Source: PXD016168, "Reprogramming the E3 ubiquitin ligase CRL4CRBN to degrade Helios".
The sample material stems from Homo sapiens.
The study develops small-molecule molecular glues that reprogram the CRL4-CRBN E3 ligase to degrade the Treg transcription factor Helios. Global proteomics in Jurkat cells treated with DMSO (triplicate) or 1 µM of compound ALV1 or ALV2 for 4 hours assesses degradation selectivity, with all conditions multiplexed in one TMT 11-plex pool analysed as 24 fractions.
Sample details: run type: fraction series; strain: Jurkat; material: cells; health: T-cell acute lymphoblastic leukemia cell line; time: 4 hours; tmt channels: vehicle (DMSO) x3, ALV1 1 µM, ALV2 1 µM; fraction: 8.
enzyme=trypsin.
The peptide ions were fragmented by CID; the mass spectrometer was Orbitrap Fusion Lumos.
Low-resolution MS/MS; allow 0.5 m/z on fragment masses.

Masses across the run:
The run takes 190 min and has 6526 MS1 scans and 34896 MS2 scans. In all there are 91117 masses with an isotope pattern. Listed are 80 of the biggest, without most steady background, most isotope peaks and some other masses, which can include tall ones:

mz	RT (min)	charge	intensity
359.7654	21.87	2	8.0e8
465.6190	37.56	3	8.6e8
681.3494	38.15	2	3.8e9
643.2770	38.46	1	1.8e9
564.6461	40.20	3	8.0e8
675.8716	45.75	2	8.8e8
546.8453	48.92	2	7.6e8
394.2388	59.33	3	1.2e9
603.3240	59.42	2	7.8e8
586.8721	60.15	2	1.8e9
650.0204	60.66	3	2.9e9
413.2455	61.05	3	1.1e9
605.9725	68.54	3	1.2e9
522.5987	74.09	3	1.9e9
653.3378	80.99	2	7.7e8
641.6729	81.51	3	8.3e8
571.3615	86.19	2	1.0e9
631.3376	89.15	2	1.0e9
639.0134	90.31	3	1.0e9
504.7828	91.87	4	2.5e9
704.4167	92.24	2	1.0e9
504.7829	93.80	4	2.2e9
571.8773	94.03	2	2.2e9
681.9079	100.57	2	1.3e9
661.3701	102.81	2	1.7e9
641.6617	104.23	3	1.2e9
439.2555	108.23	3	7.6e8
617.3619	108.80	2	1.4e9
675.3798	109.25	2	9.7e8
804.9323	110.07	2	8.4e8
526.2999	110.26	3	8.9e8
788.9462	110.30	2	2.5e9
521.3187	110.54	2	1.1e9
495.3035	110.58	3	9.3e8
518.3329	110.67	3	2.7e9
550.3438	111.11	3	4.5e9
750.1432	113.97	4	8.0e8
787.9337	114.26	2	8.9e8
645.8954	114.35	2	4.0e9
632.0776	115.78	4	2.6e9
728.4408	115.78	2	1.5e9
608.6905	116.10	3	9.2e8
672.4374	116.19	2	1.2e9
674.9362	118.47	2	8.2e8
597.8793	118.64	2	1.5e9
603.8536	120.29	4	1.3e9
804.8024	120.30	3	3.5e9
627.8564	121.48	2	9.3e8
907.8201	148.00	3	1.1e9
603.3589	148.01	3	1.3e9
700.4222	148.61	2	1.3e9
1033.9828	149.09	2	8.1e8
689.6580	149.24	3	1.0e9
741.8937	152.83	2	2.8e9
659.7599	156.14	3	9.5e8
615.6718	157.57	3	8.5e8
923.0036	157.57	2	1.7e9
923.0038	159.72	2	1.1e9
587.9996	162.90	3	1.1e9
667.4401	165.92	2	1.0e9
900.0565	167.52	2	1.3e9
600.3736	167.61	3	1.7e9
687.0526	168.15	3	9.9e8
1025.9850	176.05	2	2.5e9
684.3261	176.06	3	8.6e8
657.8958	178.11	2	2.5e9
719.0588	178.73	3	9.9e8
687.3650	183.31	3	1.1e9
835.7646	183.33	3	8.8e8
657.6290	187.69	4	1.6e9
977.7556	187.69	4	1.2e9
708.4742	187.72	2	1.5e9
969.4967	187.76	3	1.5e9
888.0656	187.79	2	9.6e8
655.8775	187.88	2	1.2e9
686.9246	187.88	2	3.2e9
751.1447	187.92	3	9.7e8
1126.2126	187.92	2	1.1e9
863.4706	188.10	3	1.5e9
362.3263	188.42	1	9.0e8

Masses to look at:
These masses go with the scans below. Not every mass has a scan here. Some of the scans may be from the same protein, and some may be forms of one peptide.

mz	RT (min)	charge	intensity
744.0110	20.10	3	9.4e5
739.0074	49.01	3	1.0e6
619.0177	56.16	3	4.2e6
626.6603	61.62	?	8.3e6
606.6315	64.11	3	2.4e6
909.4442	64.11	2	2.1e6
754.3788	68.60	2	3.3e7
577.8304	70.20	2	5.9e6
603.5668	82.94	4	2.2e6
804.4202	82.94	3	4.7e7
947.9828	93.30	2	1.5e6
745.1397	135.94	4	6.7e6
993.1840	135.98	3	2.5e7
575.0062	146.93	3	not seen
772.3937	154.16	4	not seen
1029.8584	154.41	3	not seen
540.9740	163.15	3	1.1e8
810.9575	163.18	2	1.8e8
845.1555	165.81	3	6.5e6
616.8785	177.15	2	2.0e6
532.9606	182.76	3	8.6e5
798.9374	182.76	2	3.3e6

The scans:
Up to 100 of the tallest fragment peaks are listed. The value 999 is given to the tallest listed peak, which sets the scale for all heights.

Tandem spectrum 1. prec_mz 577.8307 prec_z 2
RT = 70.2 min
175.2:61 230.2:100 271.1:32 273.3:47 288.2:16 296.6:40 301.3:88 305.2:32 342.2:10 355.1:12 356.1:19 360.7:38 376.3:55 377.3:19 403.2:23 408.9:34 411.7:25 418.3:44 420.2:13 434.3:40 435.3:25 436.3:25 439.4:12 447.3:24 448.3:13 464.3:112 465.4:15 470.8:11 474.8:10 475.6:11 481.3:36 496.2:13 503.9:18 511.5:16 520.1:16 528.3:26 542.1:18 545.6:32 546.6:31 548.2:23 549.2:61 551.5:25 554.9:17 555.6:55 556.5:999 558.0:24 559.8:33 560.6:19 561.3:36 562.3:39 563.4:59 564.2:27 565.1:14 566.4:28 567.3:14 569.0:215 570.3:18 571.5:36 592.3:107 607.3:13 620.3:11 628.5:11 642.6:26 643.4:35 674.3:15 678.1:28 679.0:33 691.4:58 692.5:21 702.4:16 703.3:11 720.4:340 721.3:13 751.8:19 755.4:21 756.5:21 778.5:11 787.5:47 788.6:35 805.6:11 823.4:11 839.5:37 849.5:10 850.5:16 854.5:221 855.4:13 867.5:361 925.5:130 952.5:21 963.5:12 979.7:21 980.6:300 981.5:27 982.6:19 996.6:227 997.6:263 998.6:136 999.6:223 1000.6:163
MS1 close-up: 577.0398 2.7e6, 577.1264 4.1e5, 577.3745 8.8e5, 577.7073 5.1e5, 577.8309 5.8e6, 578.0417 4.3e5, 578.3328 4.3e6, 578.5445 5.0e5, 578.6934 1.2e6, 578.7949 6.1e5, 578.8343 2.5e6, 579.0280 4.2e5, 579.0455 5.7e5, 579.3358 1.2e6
Candidates:
#1 [+229.1629]-AYQQFLR (almost certain)
Annotation:
- b5+, 867.5
- b4+, 720.4
- b6+, 980.6
- y6+, 854.5
- precursor-H2O++, 569.0
- b2+, 464.3
- b3+, 592.3
- b1+, 301.3
- y1+, 175.2
- y4+, 563.4
- y5+, 691.4
- a1+, 273.3
- y3-NH3+, 418.3
- a5+, 839.5
- y4+ 13C, 564.2
- b6+ 13C, 981.5
- y3+, 435.3
- b2+ 13C, 465.4
- b4+ 13C, 721.3
- y6+ 13C, 855.4

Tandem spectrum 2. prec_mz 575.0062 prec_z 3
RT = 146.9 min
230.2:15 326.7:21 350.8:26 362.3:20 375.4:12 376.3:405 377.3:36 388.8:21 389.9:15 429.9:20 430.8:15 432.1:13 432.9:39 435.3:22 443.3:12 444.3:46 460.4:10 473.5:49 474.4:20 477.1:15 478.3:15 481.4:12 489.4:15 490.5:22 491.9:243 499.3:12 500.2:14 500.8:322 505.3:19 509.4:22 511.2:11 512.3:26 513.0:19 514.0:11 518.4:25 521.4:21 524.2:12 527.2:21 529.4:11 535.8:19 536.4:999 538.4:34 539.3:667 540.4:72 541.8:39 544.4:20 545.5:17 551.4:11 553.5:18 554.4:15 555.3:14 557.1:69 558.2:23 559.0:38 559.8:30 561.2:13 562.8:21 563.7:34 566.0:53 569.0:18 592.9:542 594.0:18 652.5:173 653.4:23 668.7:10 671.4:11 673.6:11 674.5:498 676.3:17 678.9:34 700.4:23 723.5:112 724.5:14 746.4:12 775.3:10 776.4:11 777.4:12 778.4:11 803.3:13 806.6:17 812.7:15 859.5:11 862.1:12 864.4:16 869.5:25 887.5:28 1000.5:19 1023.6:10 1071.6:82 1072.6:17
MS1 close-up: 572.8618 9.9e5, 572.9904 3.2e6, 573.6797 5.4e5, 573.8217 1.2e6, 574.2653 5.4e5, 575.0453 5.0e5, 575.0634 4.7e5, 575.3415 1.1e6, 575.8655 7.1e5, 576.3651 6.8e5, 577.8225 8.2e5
Candidates:
#1 [+229.1629]-Q[+0.9840]ALQDTLALYK[+229.1629] (more likely than not)
#2 [+229.1629]-QALQ[+0.9840]DTLALYK[+229.1629] (less likely)
Annotation, assuming the first:
- b8++, 536.4
- y2+, 539.3
- b9++, 592.9
- b10++, 674.5
- y1+, 376.3
- b7++, 500.8
- b7-H2O++, 491.9
- y3+, 652.5
- y4+, 723.5
- b8+, 1071.6
- y2+ 13C, 540.4
- b6++, 444.3
- y1+ 13C, 377.3
- b6+, 887.5
- b6-H2O+, 869.5
- b6-H2O++, 435.3
- y2-H2O+, 521.4
- b8+ 13C, 1072.6
- y4+ 13C, 724.5

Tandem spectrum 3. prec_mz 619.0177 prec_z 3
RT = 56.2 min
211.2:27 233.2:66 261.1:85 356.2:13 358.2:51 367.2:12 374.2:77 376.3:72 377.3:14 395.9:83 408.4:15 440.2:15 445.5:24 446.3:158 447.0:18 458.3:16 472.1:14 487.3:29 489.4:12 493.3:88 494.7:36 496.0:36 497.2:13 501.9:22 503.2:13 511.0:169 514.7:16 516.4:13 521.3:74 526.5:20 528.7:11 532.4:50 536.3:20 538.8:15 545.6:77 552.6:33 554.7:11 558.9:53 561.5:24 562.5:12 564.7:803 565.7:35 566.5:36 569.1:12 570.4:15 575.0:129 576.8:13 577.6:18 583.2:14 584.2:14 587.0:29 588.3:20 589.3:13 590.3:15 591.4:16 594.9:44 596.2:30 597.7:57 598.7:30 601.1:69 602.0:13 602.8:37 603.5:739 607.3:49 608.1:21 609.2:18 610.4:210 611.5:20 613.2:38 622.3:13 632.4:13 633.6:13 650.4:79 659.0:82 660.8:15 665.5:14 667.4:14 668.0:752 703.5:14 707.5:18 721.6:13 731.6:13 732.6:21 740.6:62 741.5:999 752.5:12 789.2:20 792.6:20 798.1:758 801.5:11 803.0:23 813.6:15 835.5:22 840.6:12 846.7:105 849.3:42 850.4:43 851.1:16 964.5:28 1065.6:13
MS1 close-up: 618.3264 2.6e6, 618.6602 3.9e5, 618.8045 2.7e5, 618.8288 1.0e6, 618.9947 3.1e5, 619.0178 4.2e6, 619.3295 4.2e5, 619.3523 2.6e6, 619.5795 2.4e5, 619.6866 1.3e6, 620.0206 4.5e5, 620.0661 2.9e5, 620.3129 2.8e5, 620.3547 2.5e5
Candidates:
#1 YPLFEGQETGK[+229.1629]K[+229.1629] (almost certain)
Annotation:
- y9++, 741.5
- y11+++, 564.7
- y10++, 798.1
- y8++, 668.0
- y7++, 603.5
- y5++, 511.0
- y4++, 446.3
- y6++, 575.0
- y11++, 846.7
- a4+, 493.3
- b2+, 261.1
- y3++, 395.9
- y8-H2O++, 659.0
- b5+, 650.4
- b3+, 374.2
- b4+, 521.3
- y1+, 376.3
- a2+, 233.2
- b11++, 740.6
- y1-H2O+, 358.2
- b8+, 964.5
- b7+, 835.5
- y1+ 13C, 377.3

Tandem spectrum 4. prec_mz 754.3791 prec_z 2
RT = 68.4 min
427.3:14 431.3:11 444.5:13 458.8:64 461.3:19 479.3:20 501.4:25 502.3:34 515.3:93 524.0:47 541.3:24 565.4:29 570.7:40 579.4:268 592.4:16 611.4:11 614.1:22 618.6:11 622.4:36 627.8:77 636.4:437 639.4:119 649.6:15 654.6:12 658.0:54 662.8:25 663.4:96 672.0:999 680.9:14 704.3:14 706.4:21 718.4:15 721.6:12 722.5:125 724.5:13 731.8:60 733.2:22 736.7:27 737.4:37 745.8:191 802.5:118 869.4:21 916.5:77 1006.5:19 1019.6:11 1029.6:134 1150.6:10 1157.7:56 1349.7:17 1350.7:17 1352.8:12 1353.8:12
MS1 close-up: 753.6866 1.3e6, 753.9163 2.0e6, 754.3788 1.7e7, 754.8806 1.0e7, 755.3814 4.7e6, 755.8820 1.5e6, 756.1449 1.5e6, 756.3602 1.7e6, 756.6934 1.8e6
Candidates:
#1 [+229.1629]-SNAHYNLQNAF (almost certain)
Annotation:
- b10++, 672.0
- b9++, 636.4
- b8++, 579.4
- b7+, 1029.6
- b4+, 639.4
- b5+, 802.5
- b7++, 515.3
- b6+, 916.5
- b6++, 458.8
- b8+, 1157.7
- b4-NH3+, 622.4
- b3+, 502.3
- y7+, 869.4
- y6+, 706.4
- y4+, 479.3

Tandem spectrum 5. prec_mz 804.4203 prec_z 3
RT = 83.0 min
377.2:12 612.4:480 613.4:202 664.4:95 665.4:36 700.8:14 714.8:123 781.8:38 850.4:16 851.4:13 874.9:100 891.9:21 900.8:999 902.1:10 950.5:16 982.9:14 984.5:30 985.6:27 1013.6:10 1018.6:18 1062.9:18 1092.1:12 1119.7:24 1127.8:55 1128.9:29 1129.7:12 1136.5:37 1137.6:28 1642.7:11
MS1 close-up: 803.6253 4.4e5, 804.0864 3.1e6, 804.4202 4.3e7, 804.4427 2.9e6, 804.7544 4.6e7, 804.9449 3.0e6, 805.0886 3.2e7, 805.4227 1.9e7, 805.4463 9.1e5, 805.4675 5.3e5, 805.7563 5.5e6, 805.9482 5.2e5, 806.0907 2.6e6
Candidates:
#1 [+229.1629]-FATDGEGYK[+229.1629]PC[+57.0215]DPQVIR (highly likely)
Annotation:
- b12++, 900.8
- y5+, 612.4
- y5+ 13C, 613.4
- b9++, 714.8
- y13++, 874.9
- b4+, 664.4
- y11++, 781.8
- b4+ 13C, 665.4
- y8+, 984.5
- b6+, 850.4
- b1+, 377.2

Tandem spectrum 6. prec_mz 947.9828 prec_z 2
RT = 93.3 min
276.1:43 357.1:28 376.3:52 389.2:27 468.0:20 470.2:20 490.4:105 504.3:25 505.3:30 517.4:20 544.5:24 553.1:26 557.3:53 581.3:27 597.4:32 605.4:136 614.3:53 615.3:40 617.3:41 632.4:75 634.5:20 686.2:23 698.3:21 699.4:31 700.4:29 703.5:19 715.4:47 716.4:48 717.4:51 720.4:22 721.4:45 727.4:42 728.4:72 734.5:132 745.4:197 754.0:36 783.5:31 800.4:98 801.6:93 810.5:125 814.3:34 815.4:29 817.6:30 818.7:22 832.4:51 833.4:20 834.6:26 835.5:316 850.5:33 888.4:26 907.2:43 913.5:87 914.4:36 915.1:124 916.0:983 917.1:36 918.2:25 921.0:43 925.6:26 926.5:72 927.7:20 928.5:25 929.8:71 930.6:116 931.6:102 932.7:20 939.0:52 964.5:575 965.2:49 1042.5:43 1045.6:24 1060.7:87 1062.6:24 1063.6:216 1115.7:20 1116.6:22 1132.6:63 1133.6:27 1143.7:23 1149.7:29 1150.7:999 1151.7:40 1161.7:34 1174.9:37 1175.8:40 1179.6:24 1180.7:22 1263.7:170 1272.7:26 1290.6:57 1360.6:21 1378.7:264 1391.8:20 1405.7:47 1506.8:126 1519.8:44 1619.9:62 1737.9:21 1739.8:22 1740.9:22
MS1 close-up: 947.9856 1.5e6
Candidates:
#1 FQIQDISVETEDNK[+229.1629] (almost certain)
Annotation:
- y8+, 1150.7
- y6+, 964.5
- y5+, 835.5
- y10+, 1378.7
- y7+, 1063.6
- b6+, 745.4
- y9+, 1263.7
- y3+, 605.4
- y4+, 734.5
- y11+, 1506.8
- y12++, 810.5
- y2+, 490.4
- b8+, 931.6
- b9+, 1060.7
- b8-H2O+, 913.5
- b5+, 632.4
- b6-NH3+, 728.4
- y8-H2O+, 1132.6
- y12+, 1619.9
- b11+, 1290.6
- b5-H2O+, 614.3
- y1+, 376.3
- precursor-H2O++, 939.0
- b7+, 832.4
- y4-H2O+, 716.4
- b12+, 1405.7
- b13+, 1519.8
- b2+, 276.1
- b9-H2O+, 1042.5
- b6-H2O+, 727.4
- y8+ 13C, 1151.7
- y11++, 754.0
- b8-H2O+ 13C, 914.4
- b10+, 1161.7
- b3+, 389.2
- b11-H2O+, 1272.7
- y7-H2O+, 1045.6
- b10-H2O+, 1143.7
- b8+ 13C, 932.7
- b7+ 13C, 833.4
- b4+, 517.4

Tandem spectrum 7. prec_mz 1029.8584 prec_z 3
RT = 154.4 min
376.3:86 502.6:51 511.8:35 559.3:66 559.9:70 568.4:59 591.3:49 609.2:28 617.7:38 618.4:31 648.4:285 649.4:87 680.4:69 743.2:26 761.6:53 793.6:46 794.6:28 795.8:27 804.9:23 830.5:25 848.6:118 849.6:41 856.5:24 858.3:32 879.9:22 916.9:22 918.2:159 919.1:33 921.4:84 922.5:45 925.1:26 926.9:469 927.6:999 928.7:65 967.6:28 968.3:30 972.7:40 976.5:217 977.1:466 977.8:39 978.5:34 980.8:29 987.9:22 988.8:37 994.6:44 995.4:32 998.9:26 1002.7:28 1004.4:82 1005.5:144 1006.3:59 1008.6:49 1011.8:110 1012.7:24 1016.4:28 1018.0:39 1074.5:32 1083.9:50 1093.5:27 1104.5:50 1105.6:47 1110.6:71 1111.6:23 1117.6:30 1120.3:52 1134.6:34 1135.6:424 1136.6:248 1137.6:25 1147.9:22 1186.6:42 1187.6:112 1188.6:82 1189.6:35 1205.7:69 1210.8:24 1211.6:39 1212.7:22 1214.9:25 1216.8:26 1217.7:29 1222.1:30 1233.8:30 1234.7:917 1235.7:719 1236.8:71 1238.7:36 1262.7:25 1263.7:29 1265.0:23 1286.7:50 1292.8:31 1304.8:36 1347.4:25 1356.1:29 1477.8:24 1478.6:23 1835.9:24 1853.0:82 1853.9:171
Candidates:
#1 [+229.1629]-GYDDLQTIVPTC[+57.0215]QQQDFSIGSQK[+229.1629] as its M+1 isotope (almost certain)
Annotation:
- b9+, 1234.7
- b9+ 13C, 1235.7
- y14++, 926.9
- b8+, 1135.6
- y4+, 648.4
- b8+ 13C, 1136.6
- y15++, 976.5
- y14-H2O++, 918.2
- b7-NH3+, 1005.5
- y6+, 848.6
- y4+ 13C, 649.4
- y1+, 376.3
- b6+, 921.4
- b7-H2O+, 1004.4
- y14+, 1853.0
- y8+, 1110.6
- b4+, 680.4
- b7-NH3+ 13C, 1006.3
- y5+, 761.6
- y3+, 591.3
- b5+, 793.6
- b6+ 13C, 922.5
- a7+, 994.6
- y6+ 13C, 849.6
- y9+, 1238.7
- b8-H2O+, 1117.6
- b5+ 13C, 794.6
- b9-H2O+, 1216.8
- b14++, 925.1
- y8+ 13C, 1111.6

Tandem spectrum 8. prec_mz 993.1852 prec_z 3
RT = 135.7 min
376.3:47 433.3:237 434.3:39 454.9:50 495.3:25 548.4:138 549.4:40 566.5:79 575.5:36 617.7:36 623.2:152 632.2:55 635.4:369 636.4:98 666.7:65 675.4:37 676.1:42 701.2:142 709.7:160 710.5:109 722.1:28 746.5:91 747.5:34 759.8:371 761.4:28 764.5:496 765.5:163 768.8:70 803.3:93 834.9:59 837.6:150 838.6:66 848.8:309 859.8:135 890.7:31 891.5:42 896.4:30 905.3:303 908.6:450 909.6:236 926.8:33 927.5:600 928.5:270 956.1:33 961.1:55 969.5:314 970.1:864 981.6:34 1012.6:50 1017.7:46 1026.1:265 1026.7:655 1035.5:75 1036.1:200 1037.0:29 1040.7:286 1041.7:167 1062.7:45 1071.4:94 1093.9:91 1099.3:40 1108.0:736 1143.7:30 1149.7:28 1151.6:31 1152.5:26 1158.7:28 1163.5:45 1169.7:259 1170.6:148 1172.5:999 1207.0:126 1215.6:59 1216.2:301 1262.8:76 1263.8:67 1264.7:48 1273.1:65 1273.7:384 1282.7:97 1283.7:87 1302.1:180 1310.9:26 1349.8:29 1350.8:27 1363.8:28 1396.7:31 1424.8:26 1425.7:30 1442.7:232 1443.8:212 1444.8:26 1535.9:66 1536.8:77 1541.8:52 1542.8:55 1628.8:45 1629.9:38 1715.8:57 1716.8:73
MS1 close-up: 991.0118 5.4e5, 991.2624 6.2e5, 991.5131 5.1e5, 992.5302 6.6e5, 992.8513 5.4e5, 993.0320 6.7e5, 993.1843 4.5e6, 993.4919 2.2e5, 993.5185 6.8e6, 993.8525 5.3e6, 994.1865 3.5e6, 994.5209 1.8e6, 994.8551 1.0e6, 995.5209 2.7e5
Candidates:
#1 [+229.1629]-QHTLQAPGSISSVC[+57.0215]LELYESDGK[+229.1629] (almost certain)
Annotation:
- b19++, 1172.5
- b18++, 1108.0
- y6+, 927.5
- y5+, 764.5
- b6+, 908.6
- y4+, 635.4
- b16++, 969.5
- b14++, 848.8
- b15++, 905.3
- y7+, 1040.7
- y6+ 13C, 928.5
- b17++, 1026.1
- y8+, 1169.7
- y2+, 433.3
- b6+ 13C, 909.6
- y10+, 1442.7
- y10+ 13C, 1443.8
- y7+ 13C, 1041.7
- y5+ 13C, 765.5
- b5+, 837.6
- y8+ 13C, 1170.6
- y3+, 548.4
- y4+ 13C, 636.4
- y9+, 1282.7
- y18++, 1071.4
- y5-H2O+, 746.5
- y9+ 13C, 1283.7
- b13+ 13C, 1536.8
- b10+, 1262.8
- y13+ 13C, 1716.8
- b10+ 13C, 1263.8
- b13+, 1535.9
- b5+ 13C, 838.6
- b21++, 1273.1
- b20++, 1215.6
- y13+, 1715.8
- y11+ 13C, 1542.8
- y11+, 1541.8
- b6++, 454.9
- y1+, 376.3
- b8+, 1062.7
- y12+, 1628.8
- b6-NH3+, 891.5
- y3+ 13C, 549.4
- y2+ 13C, 434.3
- y12+ 13C, 1629.9
- b11++, 675.4
- b9++, 575.5
- y8-H2O+, 1151.6
- b11+, 1349.8
- b9+, 1149.7
- b11+ 13C, 1350.8
- y10-H2O+, 1424.8
- y22++, 1310.9
- y8-H2O+ 13C, 1152.5
- b2+, 495.3

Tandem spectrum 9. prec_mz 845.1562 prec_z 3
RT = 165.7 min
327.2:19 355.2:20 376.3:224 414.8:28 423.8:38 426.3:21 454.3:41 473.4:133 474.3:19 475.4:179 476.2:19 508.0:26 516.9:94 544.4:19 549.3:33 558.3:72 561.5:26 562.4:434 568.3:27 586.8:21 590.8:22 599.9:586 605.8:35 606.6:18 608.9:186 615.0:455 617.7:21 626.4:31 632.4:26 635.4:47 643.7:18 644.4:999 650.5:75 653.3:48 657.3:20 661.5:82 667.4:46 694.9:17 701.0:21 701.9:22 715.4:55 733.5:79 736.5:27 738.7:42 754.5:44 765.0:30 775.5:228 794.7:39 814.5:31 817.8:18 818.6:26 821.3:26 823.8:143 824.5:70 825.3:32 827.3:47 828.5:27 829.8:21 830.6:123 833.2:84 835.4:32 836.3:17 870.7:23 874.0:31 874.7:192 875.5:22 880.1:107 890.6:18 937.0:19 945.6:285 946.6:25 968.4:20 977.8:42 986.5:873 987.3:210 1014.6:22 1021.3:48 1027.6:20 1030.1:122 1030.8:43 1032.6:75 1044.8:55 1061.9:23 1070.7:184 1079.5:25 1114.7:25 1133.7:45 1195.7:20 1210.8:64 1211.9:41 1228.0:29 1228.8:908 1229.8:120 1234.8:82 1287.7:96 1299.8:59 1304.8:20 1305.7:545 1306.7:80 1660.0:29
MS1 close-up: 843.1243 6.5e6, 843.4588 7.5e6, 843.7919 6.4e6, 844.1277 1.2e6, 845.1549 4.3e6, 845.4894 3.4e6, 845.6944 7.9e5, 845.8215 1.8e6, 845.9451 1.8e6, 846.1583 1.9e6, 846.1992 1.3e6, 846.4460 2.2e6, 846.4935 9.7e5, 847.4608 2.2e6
Candidates:
#1 [+229.1629]-SLSDTLVSTTAPSGIVNVSVK[+229.1629] (almost certain)
Annotation:
- b11-H2O++ or y4-NH3+, 644.4
- y10+, 1228.8
- b18++, 986.5
- b11+, 1305.7
- y10++, 615.0
- y3+, 562.4
- b7+, 945.6
- y5+, 775.5
- y1+, 376.3
- y6+, 874.7
- b10-H2O++, 608.9
- b20-H2O++, 1070.7
- y2+, 475.4
- b7++, 473.4
- b15++, 830.6
- b19++, 1030.1
- y10+ 13C, 1229.8
- b16++, 880.1
- b11-H2O+, 1287.7
- b8++, 516.9
- b10+, 1234.8
- y4+, 661.5
- b11+ 13C, 1306.7
- b5+, 733.5
- b8+, 1032.6
- y11++, 650.5
- y10-H2O+, 1210.8
- y11+, 1299.8
- b5-H2O+, 715.4
- y8+, 1044.8
- b9+, 1133.7
- y10-H2O+ 13C, 1211.9
- b15+, 1660.0
- a6+, 818.6
- b4+, 632.4
- b7+ 13C, 946.6
- b12++, 701.9
- b8-H2O+, 1014.6
- y6+ 13C, 875.5
- y12++, 701.0
- y2+ 13C, 476.2

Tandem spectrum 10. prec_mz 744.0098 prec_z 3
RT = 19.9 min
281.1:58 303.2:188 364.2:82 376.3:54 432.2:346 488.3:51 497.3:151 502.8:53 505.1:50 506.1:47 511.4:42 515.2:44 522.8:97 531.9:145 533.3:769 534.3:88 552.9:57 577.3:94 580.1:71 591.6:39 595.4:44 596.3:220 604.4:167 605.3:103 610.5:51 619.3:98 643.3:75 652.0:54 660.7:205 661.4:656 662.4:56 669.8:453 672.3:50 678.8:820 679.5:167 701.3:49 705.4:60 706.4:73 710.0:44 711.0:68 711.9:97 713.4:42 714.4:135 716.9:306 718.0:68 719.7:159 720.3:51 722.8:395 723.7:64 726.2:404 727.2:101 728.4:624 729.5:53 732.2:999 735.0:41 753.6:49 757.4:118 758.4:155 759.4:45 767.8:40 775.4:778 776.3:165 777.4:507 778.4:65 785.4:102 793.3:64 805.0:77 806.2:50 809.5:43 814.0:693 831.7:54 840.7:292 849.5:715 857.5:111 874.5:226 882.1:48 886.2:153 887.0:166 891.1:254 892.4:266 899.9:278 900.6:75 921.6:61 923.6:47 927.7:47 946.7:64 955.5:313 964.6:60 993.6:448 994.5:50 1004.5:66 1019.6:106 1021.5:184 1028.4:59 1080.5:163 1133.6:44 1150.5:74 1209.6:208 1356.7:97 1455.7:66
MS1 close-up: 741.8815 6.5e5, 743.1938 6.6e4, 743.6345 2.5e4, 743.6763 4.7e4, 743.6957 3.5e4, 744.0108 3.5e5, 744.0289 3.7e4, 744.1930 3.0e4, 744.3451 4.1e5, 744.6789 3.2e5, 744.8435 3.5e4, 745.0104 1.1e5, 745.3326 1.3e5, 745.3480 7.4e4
Candidates:
#1 [+229.1629]-M[+15.9949]AETVDTSEM[+15.9949]VNGATEQR (almost certain)
Annotation:
- b10++, 678.8
- y7+, 775.4
- y4+, 533.3
- b14++, 849.5
- b13++, 814.0
- y6+, 661.4
- b11++, 728.4
- b5+, 777.4
- y12++, 669.8
- b7+, 993.6
- y3+, 432.2
- b16-H2O++, 955.5
- b15++, 899.9
- b6+, 892.4
- b15-H2O++, 891.1
- y8+, 874.5
- b9-H2O++, 596.3
- b9+, 1209.6
- y2+, 303.2
- y9+, 1021.5
- y5+, 604.4
- y7+ 13C, 776.3
- b8+, 1080.5
- y7-NH3+, 758.4
- b7++, 497.3
- y7-H2O+, 757.4
- y8-NH3+, 857.5
- b17-H2O++, 1019.6
- b12++, 785.4
- y11++, 619.3
- b10+, 1356.7
- b3+, 577.3
- y4+ 13C, 534.3
- y6-H2O+, 643.3
- y10+, 1150.5
- b11+, 1455.7
- y9-NH3+, 1004.5
- b5+ 13C, 778.4
- b16++, 964.6
- b17++, 1028.4
- y6+ 13C, 662.4
- b7+ 13C, 994.5
- y4-H2O+, 515.2
- y9++, 511.4

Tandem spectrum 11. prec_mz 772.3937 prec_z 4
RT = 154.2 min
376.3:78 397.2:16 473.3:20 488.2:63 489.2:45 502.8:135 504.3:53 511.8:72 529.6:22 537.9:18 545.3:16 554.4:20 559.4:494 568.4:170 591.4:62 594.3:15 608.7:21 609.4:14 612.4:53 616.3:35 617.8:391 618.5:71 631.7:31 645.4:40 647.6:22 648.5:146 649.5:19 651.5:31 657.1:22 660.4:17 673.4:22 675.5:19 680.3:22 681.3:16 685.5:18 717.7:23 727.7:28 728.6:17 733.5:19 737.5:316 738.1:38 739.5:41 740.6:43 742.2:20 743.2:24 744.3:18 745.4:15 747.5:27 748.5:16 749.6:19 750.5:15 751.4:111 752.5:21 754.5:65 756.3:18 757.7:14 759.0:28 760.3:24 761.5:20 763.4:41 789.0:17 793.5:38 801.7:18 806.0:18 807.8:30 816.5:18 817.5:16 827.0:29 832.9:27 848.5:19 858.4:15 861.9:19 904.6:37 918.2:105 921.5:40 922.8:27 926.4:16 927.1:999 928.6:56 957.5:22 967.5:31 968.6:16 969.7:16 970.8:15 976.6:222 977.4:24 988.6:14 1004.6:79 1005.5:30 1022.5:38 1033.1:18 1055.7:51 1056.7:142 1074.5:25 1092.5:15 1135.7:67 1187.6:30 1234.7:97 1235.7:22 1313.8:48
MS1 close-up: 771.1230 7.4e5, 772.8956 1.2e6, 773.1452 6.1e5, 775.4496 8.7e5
Candidates:
#1 [+229.1629]-GYDDLQTIVPTC[+57.0215]QQQDFSIGSQK[+229.1629] (almost certain)
Annotation:
- y14++, 927.1
- b9++, 617.8
- y15++, 976.6
- b8++, 568.4
- y4+, 648.5
- b7-H2O++, 502.8
- y14-H2O++, 918.2
- b9+, 1234.7
- b7-H2O+, 1004.6
- y1+, 376.3
- b8+, 1135.7
- y3+, 591.4
- y2+, 504.3
- b10-H2O+, 1313.8
- b6+, 921.5
- b7+, 1022.5
- b5+, 793.5
- b7-H2O+ 13C, 1005.5
- b4+, 680.3
- b9+ 13C, 1235.7
- y4+ 13C, 649.5

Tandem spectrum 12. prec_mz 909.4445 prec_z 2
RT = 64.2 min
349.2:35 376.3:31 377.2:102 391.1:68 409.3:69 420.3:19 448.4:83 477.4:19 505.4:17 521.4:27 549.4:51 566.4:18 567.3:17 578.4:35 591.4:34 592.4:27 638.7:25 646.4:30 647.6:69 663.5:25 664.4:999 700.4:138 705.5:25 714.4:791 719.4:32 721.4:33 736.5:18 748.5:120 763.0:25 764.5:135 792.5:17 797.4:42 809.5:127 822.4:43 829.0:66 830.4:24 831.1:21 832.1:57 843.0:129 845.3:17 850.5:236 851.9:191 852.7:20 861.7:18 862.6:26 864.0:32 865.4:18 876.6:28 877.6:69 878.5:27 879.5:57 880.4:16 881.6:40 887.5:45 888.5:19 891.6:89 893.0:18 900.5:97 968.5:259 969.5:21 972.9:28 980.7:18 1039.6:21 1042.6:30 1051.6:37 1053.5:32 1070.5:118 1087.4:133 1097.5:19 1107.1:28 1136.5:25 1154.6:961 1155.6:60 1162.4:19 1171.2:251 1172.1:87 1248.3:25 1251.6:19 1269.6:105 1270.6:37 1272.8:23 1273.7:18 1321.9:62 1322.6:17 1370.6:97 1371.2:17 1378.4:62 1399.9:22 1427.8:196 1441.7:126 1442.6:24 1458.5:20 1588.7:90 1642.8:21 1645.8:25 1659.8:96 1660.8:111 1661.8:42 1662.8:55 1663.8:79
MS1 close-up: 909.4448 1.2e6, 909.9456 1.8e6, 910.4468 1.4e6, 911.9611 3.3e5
Compared with scan 5, the neutral mass is about 593.36 Da lighter. Shared peaks include that scan's b1+, b4+, b6+ and b9++. Shifted by that mass: scan 5's y8+ to 391.1 (y3+ here).
Candidates:
#1 [+229.1629]-FATDGEGYK[+229.1629]PC[+57.0215]D (almost certain)
Annotation:
- b4+, 664.4
- y8+, 1154.6
- b9++, 714.4
- y6+, 968.5
- b6+, 850.5
- b9+, 1427.8
- b11++, 843.0
- y11+, 1441.7
- y4+, 748.5
- b8+, 1070.5
- y9+, 1269.6
- b1+, 377.2
- precursor-H2O++, 900.5
- y10+, 1370.6
- b2+, 448.4
- y3+, 391.1
- y8+ 13C, 1155.6
- a7+, 879.5
- b3+, 549.4
- y9+ 13C, 1270.6
- a1+, 349.2
- b5+, 721.4
- a8+, 1042.6
- b4-H2O+, 646.4
- a3+, 521.4
- y8-H2O+, 1136.5
- y11+ 13C, 1442.6
- a9+, 1399.9
- y6+ 13C, 969.5
- y9-H2O+, 1251.6
- a2+, 420.3

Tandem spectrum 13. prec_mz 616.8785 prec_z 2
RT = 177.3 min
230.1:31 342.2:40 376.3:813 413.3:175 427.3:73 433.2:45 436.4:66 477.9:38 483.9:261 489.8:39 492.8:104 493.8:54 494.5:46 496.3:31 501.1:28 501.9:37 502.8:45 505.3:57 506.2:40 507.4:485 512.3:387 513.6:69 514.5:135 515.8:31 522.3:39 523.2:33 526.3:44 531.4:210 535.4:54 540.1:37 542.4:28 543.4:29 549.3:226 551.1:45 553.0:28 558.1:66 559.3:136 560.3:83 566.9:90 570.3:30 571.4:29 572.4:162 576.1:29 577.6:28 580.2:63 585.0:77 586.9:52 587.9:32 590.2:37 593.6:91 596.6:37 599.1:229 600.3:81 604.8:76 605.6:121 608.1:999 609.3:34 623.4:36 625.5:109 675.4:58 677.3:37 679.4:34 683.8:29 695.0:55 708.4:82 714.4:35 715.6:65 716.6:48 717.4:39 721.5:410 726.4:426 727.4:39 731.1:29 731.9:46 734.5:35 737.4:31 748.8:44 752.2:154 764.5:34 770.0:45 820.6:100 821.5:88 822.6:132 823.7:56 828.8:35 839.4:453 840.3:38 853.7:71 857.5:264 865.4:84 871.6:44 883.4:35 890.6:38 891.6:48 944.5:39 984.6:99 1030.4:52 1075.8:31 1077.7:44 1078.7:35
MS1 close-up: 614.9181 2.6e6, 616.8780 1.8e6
Candidates:
#1 DILAVLTMK[+229.1629] (almost certain)
Annotation:
- precursor-H2O++, 608.1
- y1+, 376.3
- y2+, 507.4
- b8-H2O+, 839.4
- b7+, 726.4
- y4+, 721.5
- b5+, 512.3
- b8+, 857.5
- b4+, 413.3
- b6+, 625.5
- y5+, 820.6
- b7-H2O+, 708.4
- y6+, 891.6
- b3+, 342.2
- b7+ 13C, 727.4
- b8-H2O+ 13C, 840.3

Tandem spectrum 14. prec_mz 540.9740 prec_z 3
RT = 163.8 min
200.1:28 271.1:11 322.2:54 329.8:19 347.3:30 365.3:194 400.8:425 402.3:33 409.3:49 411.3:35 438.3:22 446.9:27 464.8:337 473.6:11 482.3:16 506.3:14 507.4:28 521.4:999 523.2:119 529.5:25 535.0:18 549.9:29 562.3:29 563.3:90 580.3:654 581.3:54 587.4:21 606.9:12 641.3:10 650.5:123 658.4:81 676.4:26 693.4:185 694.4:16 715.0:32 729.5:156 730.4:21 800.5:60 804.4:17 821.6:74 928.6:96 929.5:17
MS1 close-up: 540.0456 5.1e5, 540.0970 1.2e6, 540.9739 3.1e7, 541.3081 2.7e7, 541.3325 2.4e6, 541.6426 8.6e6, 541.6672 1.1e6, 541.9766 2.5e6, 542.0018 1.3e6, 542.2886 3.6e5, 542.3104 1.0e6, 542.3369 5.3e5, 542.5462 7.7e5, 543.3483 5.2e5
Candidates:
#1 [+229.1629]-LPFAAAQIGNSFR (almost certain)
Annotation:
- b8++, 521.4
- y5+, 580.3
- b6++, 400.8
- b7++, 464.8
- b5++, 365.3
- y6+, 693.4
- b5+, 729.5
- b11++, 650.5
- y4+, 523.2
- b7+, 928.6
- y5-NH3+, 563.3
- b4+, 658.4
- y7+, 821.6
- b6+, 800.5
- y5+ 13C, 581.3
- y2+, 322.2
- y3+, 409.3
- y7++, 411.3
- y7-H2O++, 402.3
- b12-H2O++, 715.0
- y6++, 347.3
- y5-H2O+, 562.3
- b9++, 549.9
- y8++, 446.9
- y6-NH3+, 676.4
- b3+, 587.4
- b5+ 13C, 730.4
- b7+ 13C, 929.5
- y6+ 13C, 694.4

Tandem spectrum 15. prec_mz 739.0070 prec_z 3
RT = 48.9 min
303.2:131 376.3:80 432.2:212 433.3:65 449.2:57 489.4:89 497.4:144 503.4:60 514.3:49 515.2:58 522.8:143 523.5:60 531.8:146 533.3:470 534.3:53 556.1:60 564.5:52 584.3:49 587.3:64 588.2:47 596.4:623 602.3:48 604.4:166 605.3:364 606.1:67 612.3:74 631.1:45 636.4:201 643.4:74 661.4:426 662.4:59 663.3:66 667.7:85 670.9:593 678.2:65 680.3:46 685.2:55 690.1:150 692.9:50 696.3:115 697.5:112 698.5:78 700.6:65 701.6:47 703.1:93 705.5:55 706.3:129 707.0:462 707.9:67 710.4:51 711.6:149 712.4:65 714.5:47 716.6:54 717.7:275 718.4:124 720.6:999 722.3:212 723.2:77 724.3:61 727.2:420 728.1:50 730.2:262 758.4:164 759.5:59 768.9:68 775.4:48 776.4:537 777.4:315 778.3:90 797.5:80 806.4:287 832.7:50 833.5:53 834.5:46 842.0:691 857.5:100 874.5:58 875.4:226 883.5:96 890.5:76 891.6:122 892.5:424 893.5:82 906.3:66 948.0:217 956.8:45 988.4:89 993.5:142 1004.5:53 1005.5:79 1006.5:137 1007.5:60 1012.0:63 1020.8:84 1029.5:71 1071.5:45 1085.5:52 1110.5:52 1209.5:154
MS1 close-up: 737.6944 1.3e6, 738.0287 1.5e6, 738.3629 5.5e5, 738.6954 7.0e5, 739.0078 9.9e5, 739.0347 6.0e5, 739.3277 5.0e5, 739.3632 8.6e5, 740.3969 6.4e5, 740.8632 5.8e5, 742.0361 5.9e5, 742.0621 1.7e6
Against scan 10, the neutral mass is about 15.01 Da lighter. The peaks in common include scan 10's b7+, b7++, b9+, y2+, y3+, y4+, y5+ and y6+. Moved by the same mass, divided by the ion's charge: that scan's b10++ to 670.9, b11++ to 720.6, b13++ to 806.4, b14++ to 842.0, y9+ to 1006.5.
Candidates:
#1 [+229.1629]-M[+15.9949]AETVDTSEMVN[+0.9840]GATEQR (almost certain)
Annotation:
- b11++, 720.6
- b14++, 842.0
- b9-H2O++, 596.4
- b10++, 670.9
- y7+, 776.4
- y4+, 533.3
- y6+, 661.4
- b6+ or b15++, 892.5
- b9++, 605.3
- b13++, 806.4
- y8+, 875.4
- b16-H2O++, 948.0
- y3+, 432.2
- y5+, 604.4
- y7-H2O+, 758.4
- b9+, 1209.5
- b11-H2O++ or y13-NH3++, 711.6
- b7++, 497.4
- b7+, 993.5
- y9+, 1006.5
- y2+, 303.2
- y8-H2O+, 857.5
- b15-H2O++, 883.5
- y6-H2O+, 643.4
- y3+ 13C, 433.3
- y5-NH3+, 587.3
- y9+ 13C, 1007.5
- b6-H2O+, 874.5
- y4+ 13C, 534.3

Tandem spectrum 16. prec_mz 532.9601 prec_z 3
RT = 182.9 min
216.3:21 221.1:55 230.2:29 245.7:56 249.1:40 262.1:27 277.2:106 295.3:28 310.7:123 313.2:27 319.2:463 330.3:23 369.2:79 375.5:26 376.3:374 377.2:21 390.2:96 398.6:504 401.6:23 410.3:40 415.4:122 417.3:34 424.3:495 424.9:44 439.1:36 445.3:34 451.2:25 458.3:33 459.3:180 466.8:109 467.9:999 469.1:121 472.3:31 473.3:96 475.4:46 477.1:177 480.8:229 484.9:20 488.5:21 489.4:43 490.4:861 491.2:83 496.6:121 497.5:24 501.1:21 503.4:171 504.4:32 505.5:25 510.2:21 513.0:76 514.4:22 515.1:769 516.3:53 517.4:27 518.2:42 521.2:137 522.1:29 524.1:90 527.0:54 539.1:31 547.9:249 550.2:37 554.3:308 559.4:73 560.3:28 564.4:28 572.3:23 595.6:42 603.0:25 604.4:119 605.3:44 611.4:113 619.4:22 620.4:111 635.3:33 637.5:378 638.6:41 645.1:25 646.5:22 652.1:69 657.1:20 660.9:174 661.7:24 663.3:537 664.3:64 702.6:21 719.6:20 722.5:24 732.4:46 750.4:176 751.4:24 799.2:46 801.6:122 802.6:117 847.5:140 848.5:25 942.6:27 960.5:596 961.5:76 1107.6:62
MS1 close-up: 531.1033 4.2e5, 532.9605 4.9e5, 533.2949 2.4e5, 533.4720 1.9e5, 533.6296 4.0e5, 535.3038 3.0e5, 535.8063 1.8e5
Candidates:
#1 FELLC[+57.0215]SPLFNK[+229.1629] (almost certain)
Annotation:
- y6++, 467.9
- y2+, 490.4
- b8+, 960.5
- b5+, 663.3
- y5++ or b7++, 424.3
- y3++, 319.2
- y3+, 637.5
- y1+, 376.3
- b9++, 554.3
- y7++, 547.9
- b8++, 480.8
- b6+ or y4+, 750.4
- y9++, 660.9
- b4+, 503.4
- b7+, 847.5
- b7-H2O++ or y5-H2O++, 415.4
- y8++, 604.4
- b10++, 611.4
- y3-NH3+, 620.4
- b2+, 277.2
- b3+, 390.2
- y2-NH3+, 473.3
- b8+ 13C, 961.5
- b5+ 13C, 664.3
- b9+, 1107.6
- y3+ 13C, 638.6
- a2+, 249.1
- b4+ 13C, 504.4
- b8-H2O+, 942.6
- b7+ 13C, 848.5
- y3-H2O+, 619.4
- y1+ 13C, 377.2

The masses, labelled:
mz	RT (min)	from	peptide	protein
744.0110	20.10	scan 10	[+229.1629]-M[+15.9949]AETVDTSEM[+15.9949]VNGATEQR	SPTBN1
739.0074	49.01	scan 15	[+229.1629]-M[+15.9949]AETVDTSEMVN[+0.9840]GATEQR	SPTBN1
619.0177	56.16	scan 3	YPLFEGQETGK[+229.1629]K[+229.1629]	GARS1
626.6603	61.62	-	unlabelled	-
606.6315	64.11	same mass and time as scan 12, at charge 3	[+229.1629]-FATDGEGYK[+229.1629]PC[+57.0215]D	SPTBN1
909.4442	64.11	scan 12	[+229.1629]-FATDGEGYK[+229.1629]PC[+57.0215]D	SPTBN1
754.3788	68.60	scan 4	[+229.1629]-SNAHYNLQNAF	SPTBN1
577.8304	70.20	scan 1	[+229.1629]-AYQQFLR	SPTBN1
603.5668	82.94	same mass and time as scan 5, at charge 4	[+229.1629]-FATDGEGYK[+229.1629]PC[+57.0215]DPQVIR	SPTBN1
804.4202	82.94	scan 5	[+229.1629]-FATDGEGYK[+229.1629]PC[+57.0215]DPQVIR	SPTBN1
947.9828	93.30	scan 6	FQIQDISVETEDNK[+229.1629]	SPTBN1 (or a close relative)
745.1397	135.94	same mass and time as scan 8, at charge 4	[+229.1629]-QHTLQAPGSISSVC[+57.0215]LELYESDGK[+229.1629]	HSPA14
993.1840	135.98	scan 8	[+229.1629]-QHTLQAPGSISSVC[+57.0215]LELYESDGK[+229.1629]	HSPA14
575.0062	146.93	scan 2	[+229.1629]-Q[+0.9840]ALQDTLALYK[+229.1629] (site uncertain)	SPTBN1
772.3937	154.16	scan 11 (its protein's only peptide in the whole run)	[+229.1629]-GYDDLQTIVPTC[+57.0215]QQQDFSIGSQK[+229.1629]	MLX (rests on one peptide)
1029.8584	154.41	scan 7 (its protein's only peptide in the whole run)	[+229.1629]-GYDDLQTIVPTC[+57.0215]QQQDFSIGSQK[+229.1629] as its M+1 isotope	MLX (rests on one peptide)
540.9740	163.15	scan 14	[+229.1629]-LPFAAAQIGNSFR	GARS1
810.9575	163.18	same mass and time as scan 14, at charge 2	[+229.1629]-LPFAAAQIGNSFR	GARS1
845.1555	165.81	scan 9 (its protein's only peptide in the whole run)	[+229.1629]-SLSDTLVSTTAPSGIVNVSVK[+229.1629]	TASOR2 (rests on one peptide)
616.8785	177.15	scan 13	DILAVLTMK[+229.1629]	HSPA14
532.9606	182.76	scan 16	FELLC[+57.0215]SPLFNK[+229.1629]	HSPA14
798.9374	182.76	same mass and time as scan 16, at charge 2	FELLC[+57.0215]SPLFNK[+229.1629]	HSPA14

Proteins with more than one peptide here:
- Scans 1, 2, 4, 5, 6, 10, 12 and 15: 7 peptides of Spectrin beta chain, non-erythrocytic 1 (SPTBN1, Q01082). These scans cover residues 157-170, 228-238, 594-610, 843-853, 1170-1176 and 2141-2158 of its 2364 residues. 1 of the peptides could also come from a close relative.
- Scans 3 and 14: 2 peptides of Glycine--tRNA ligase (GARS1, P41250). These scans cover residues 319-331 and 723-734 of its 739 residues.
- Scans 8, 13 and 16: 3 peptides of Heat shock 70 kDa protein 14 (HSPA14, Q0VDF9). These scans cover residues 300-310, 427-449 and 475-483 of its 509 residues.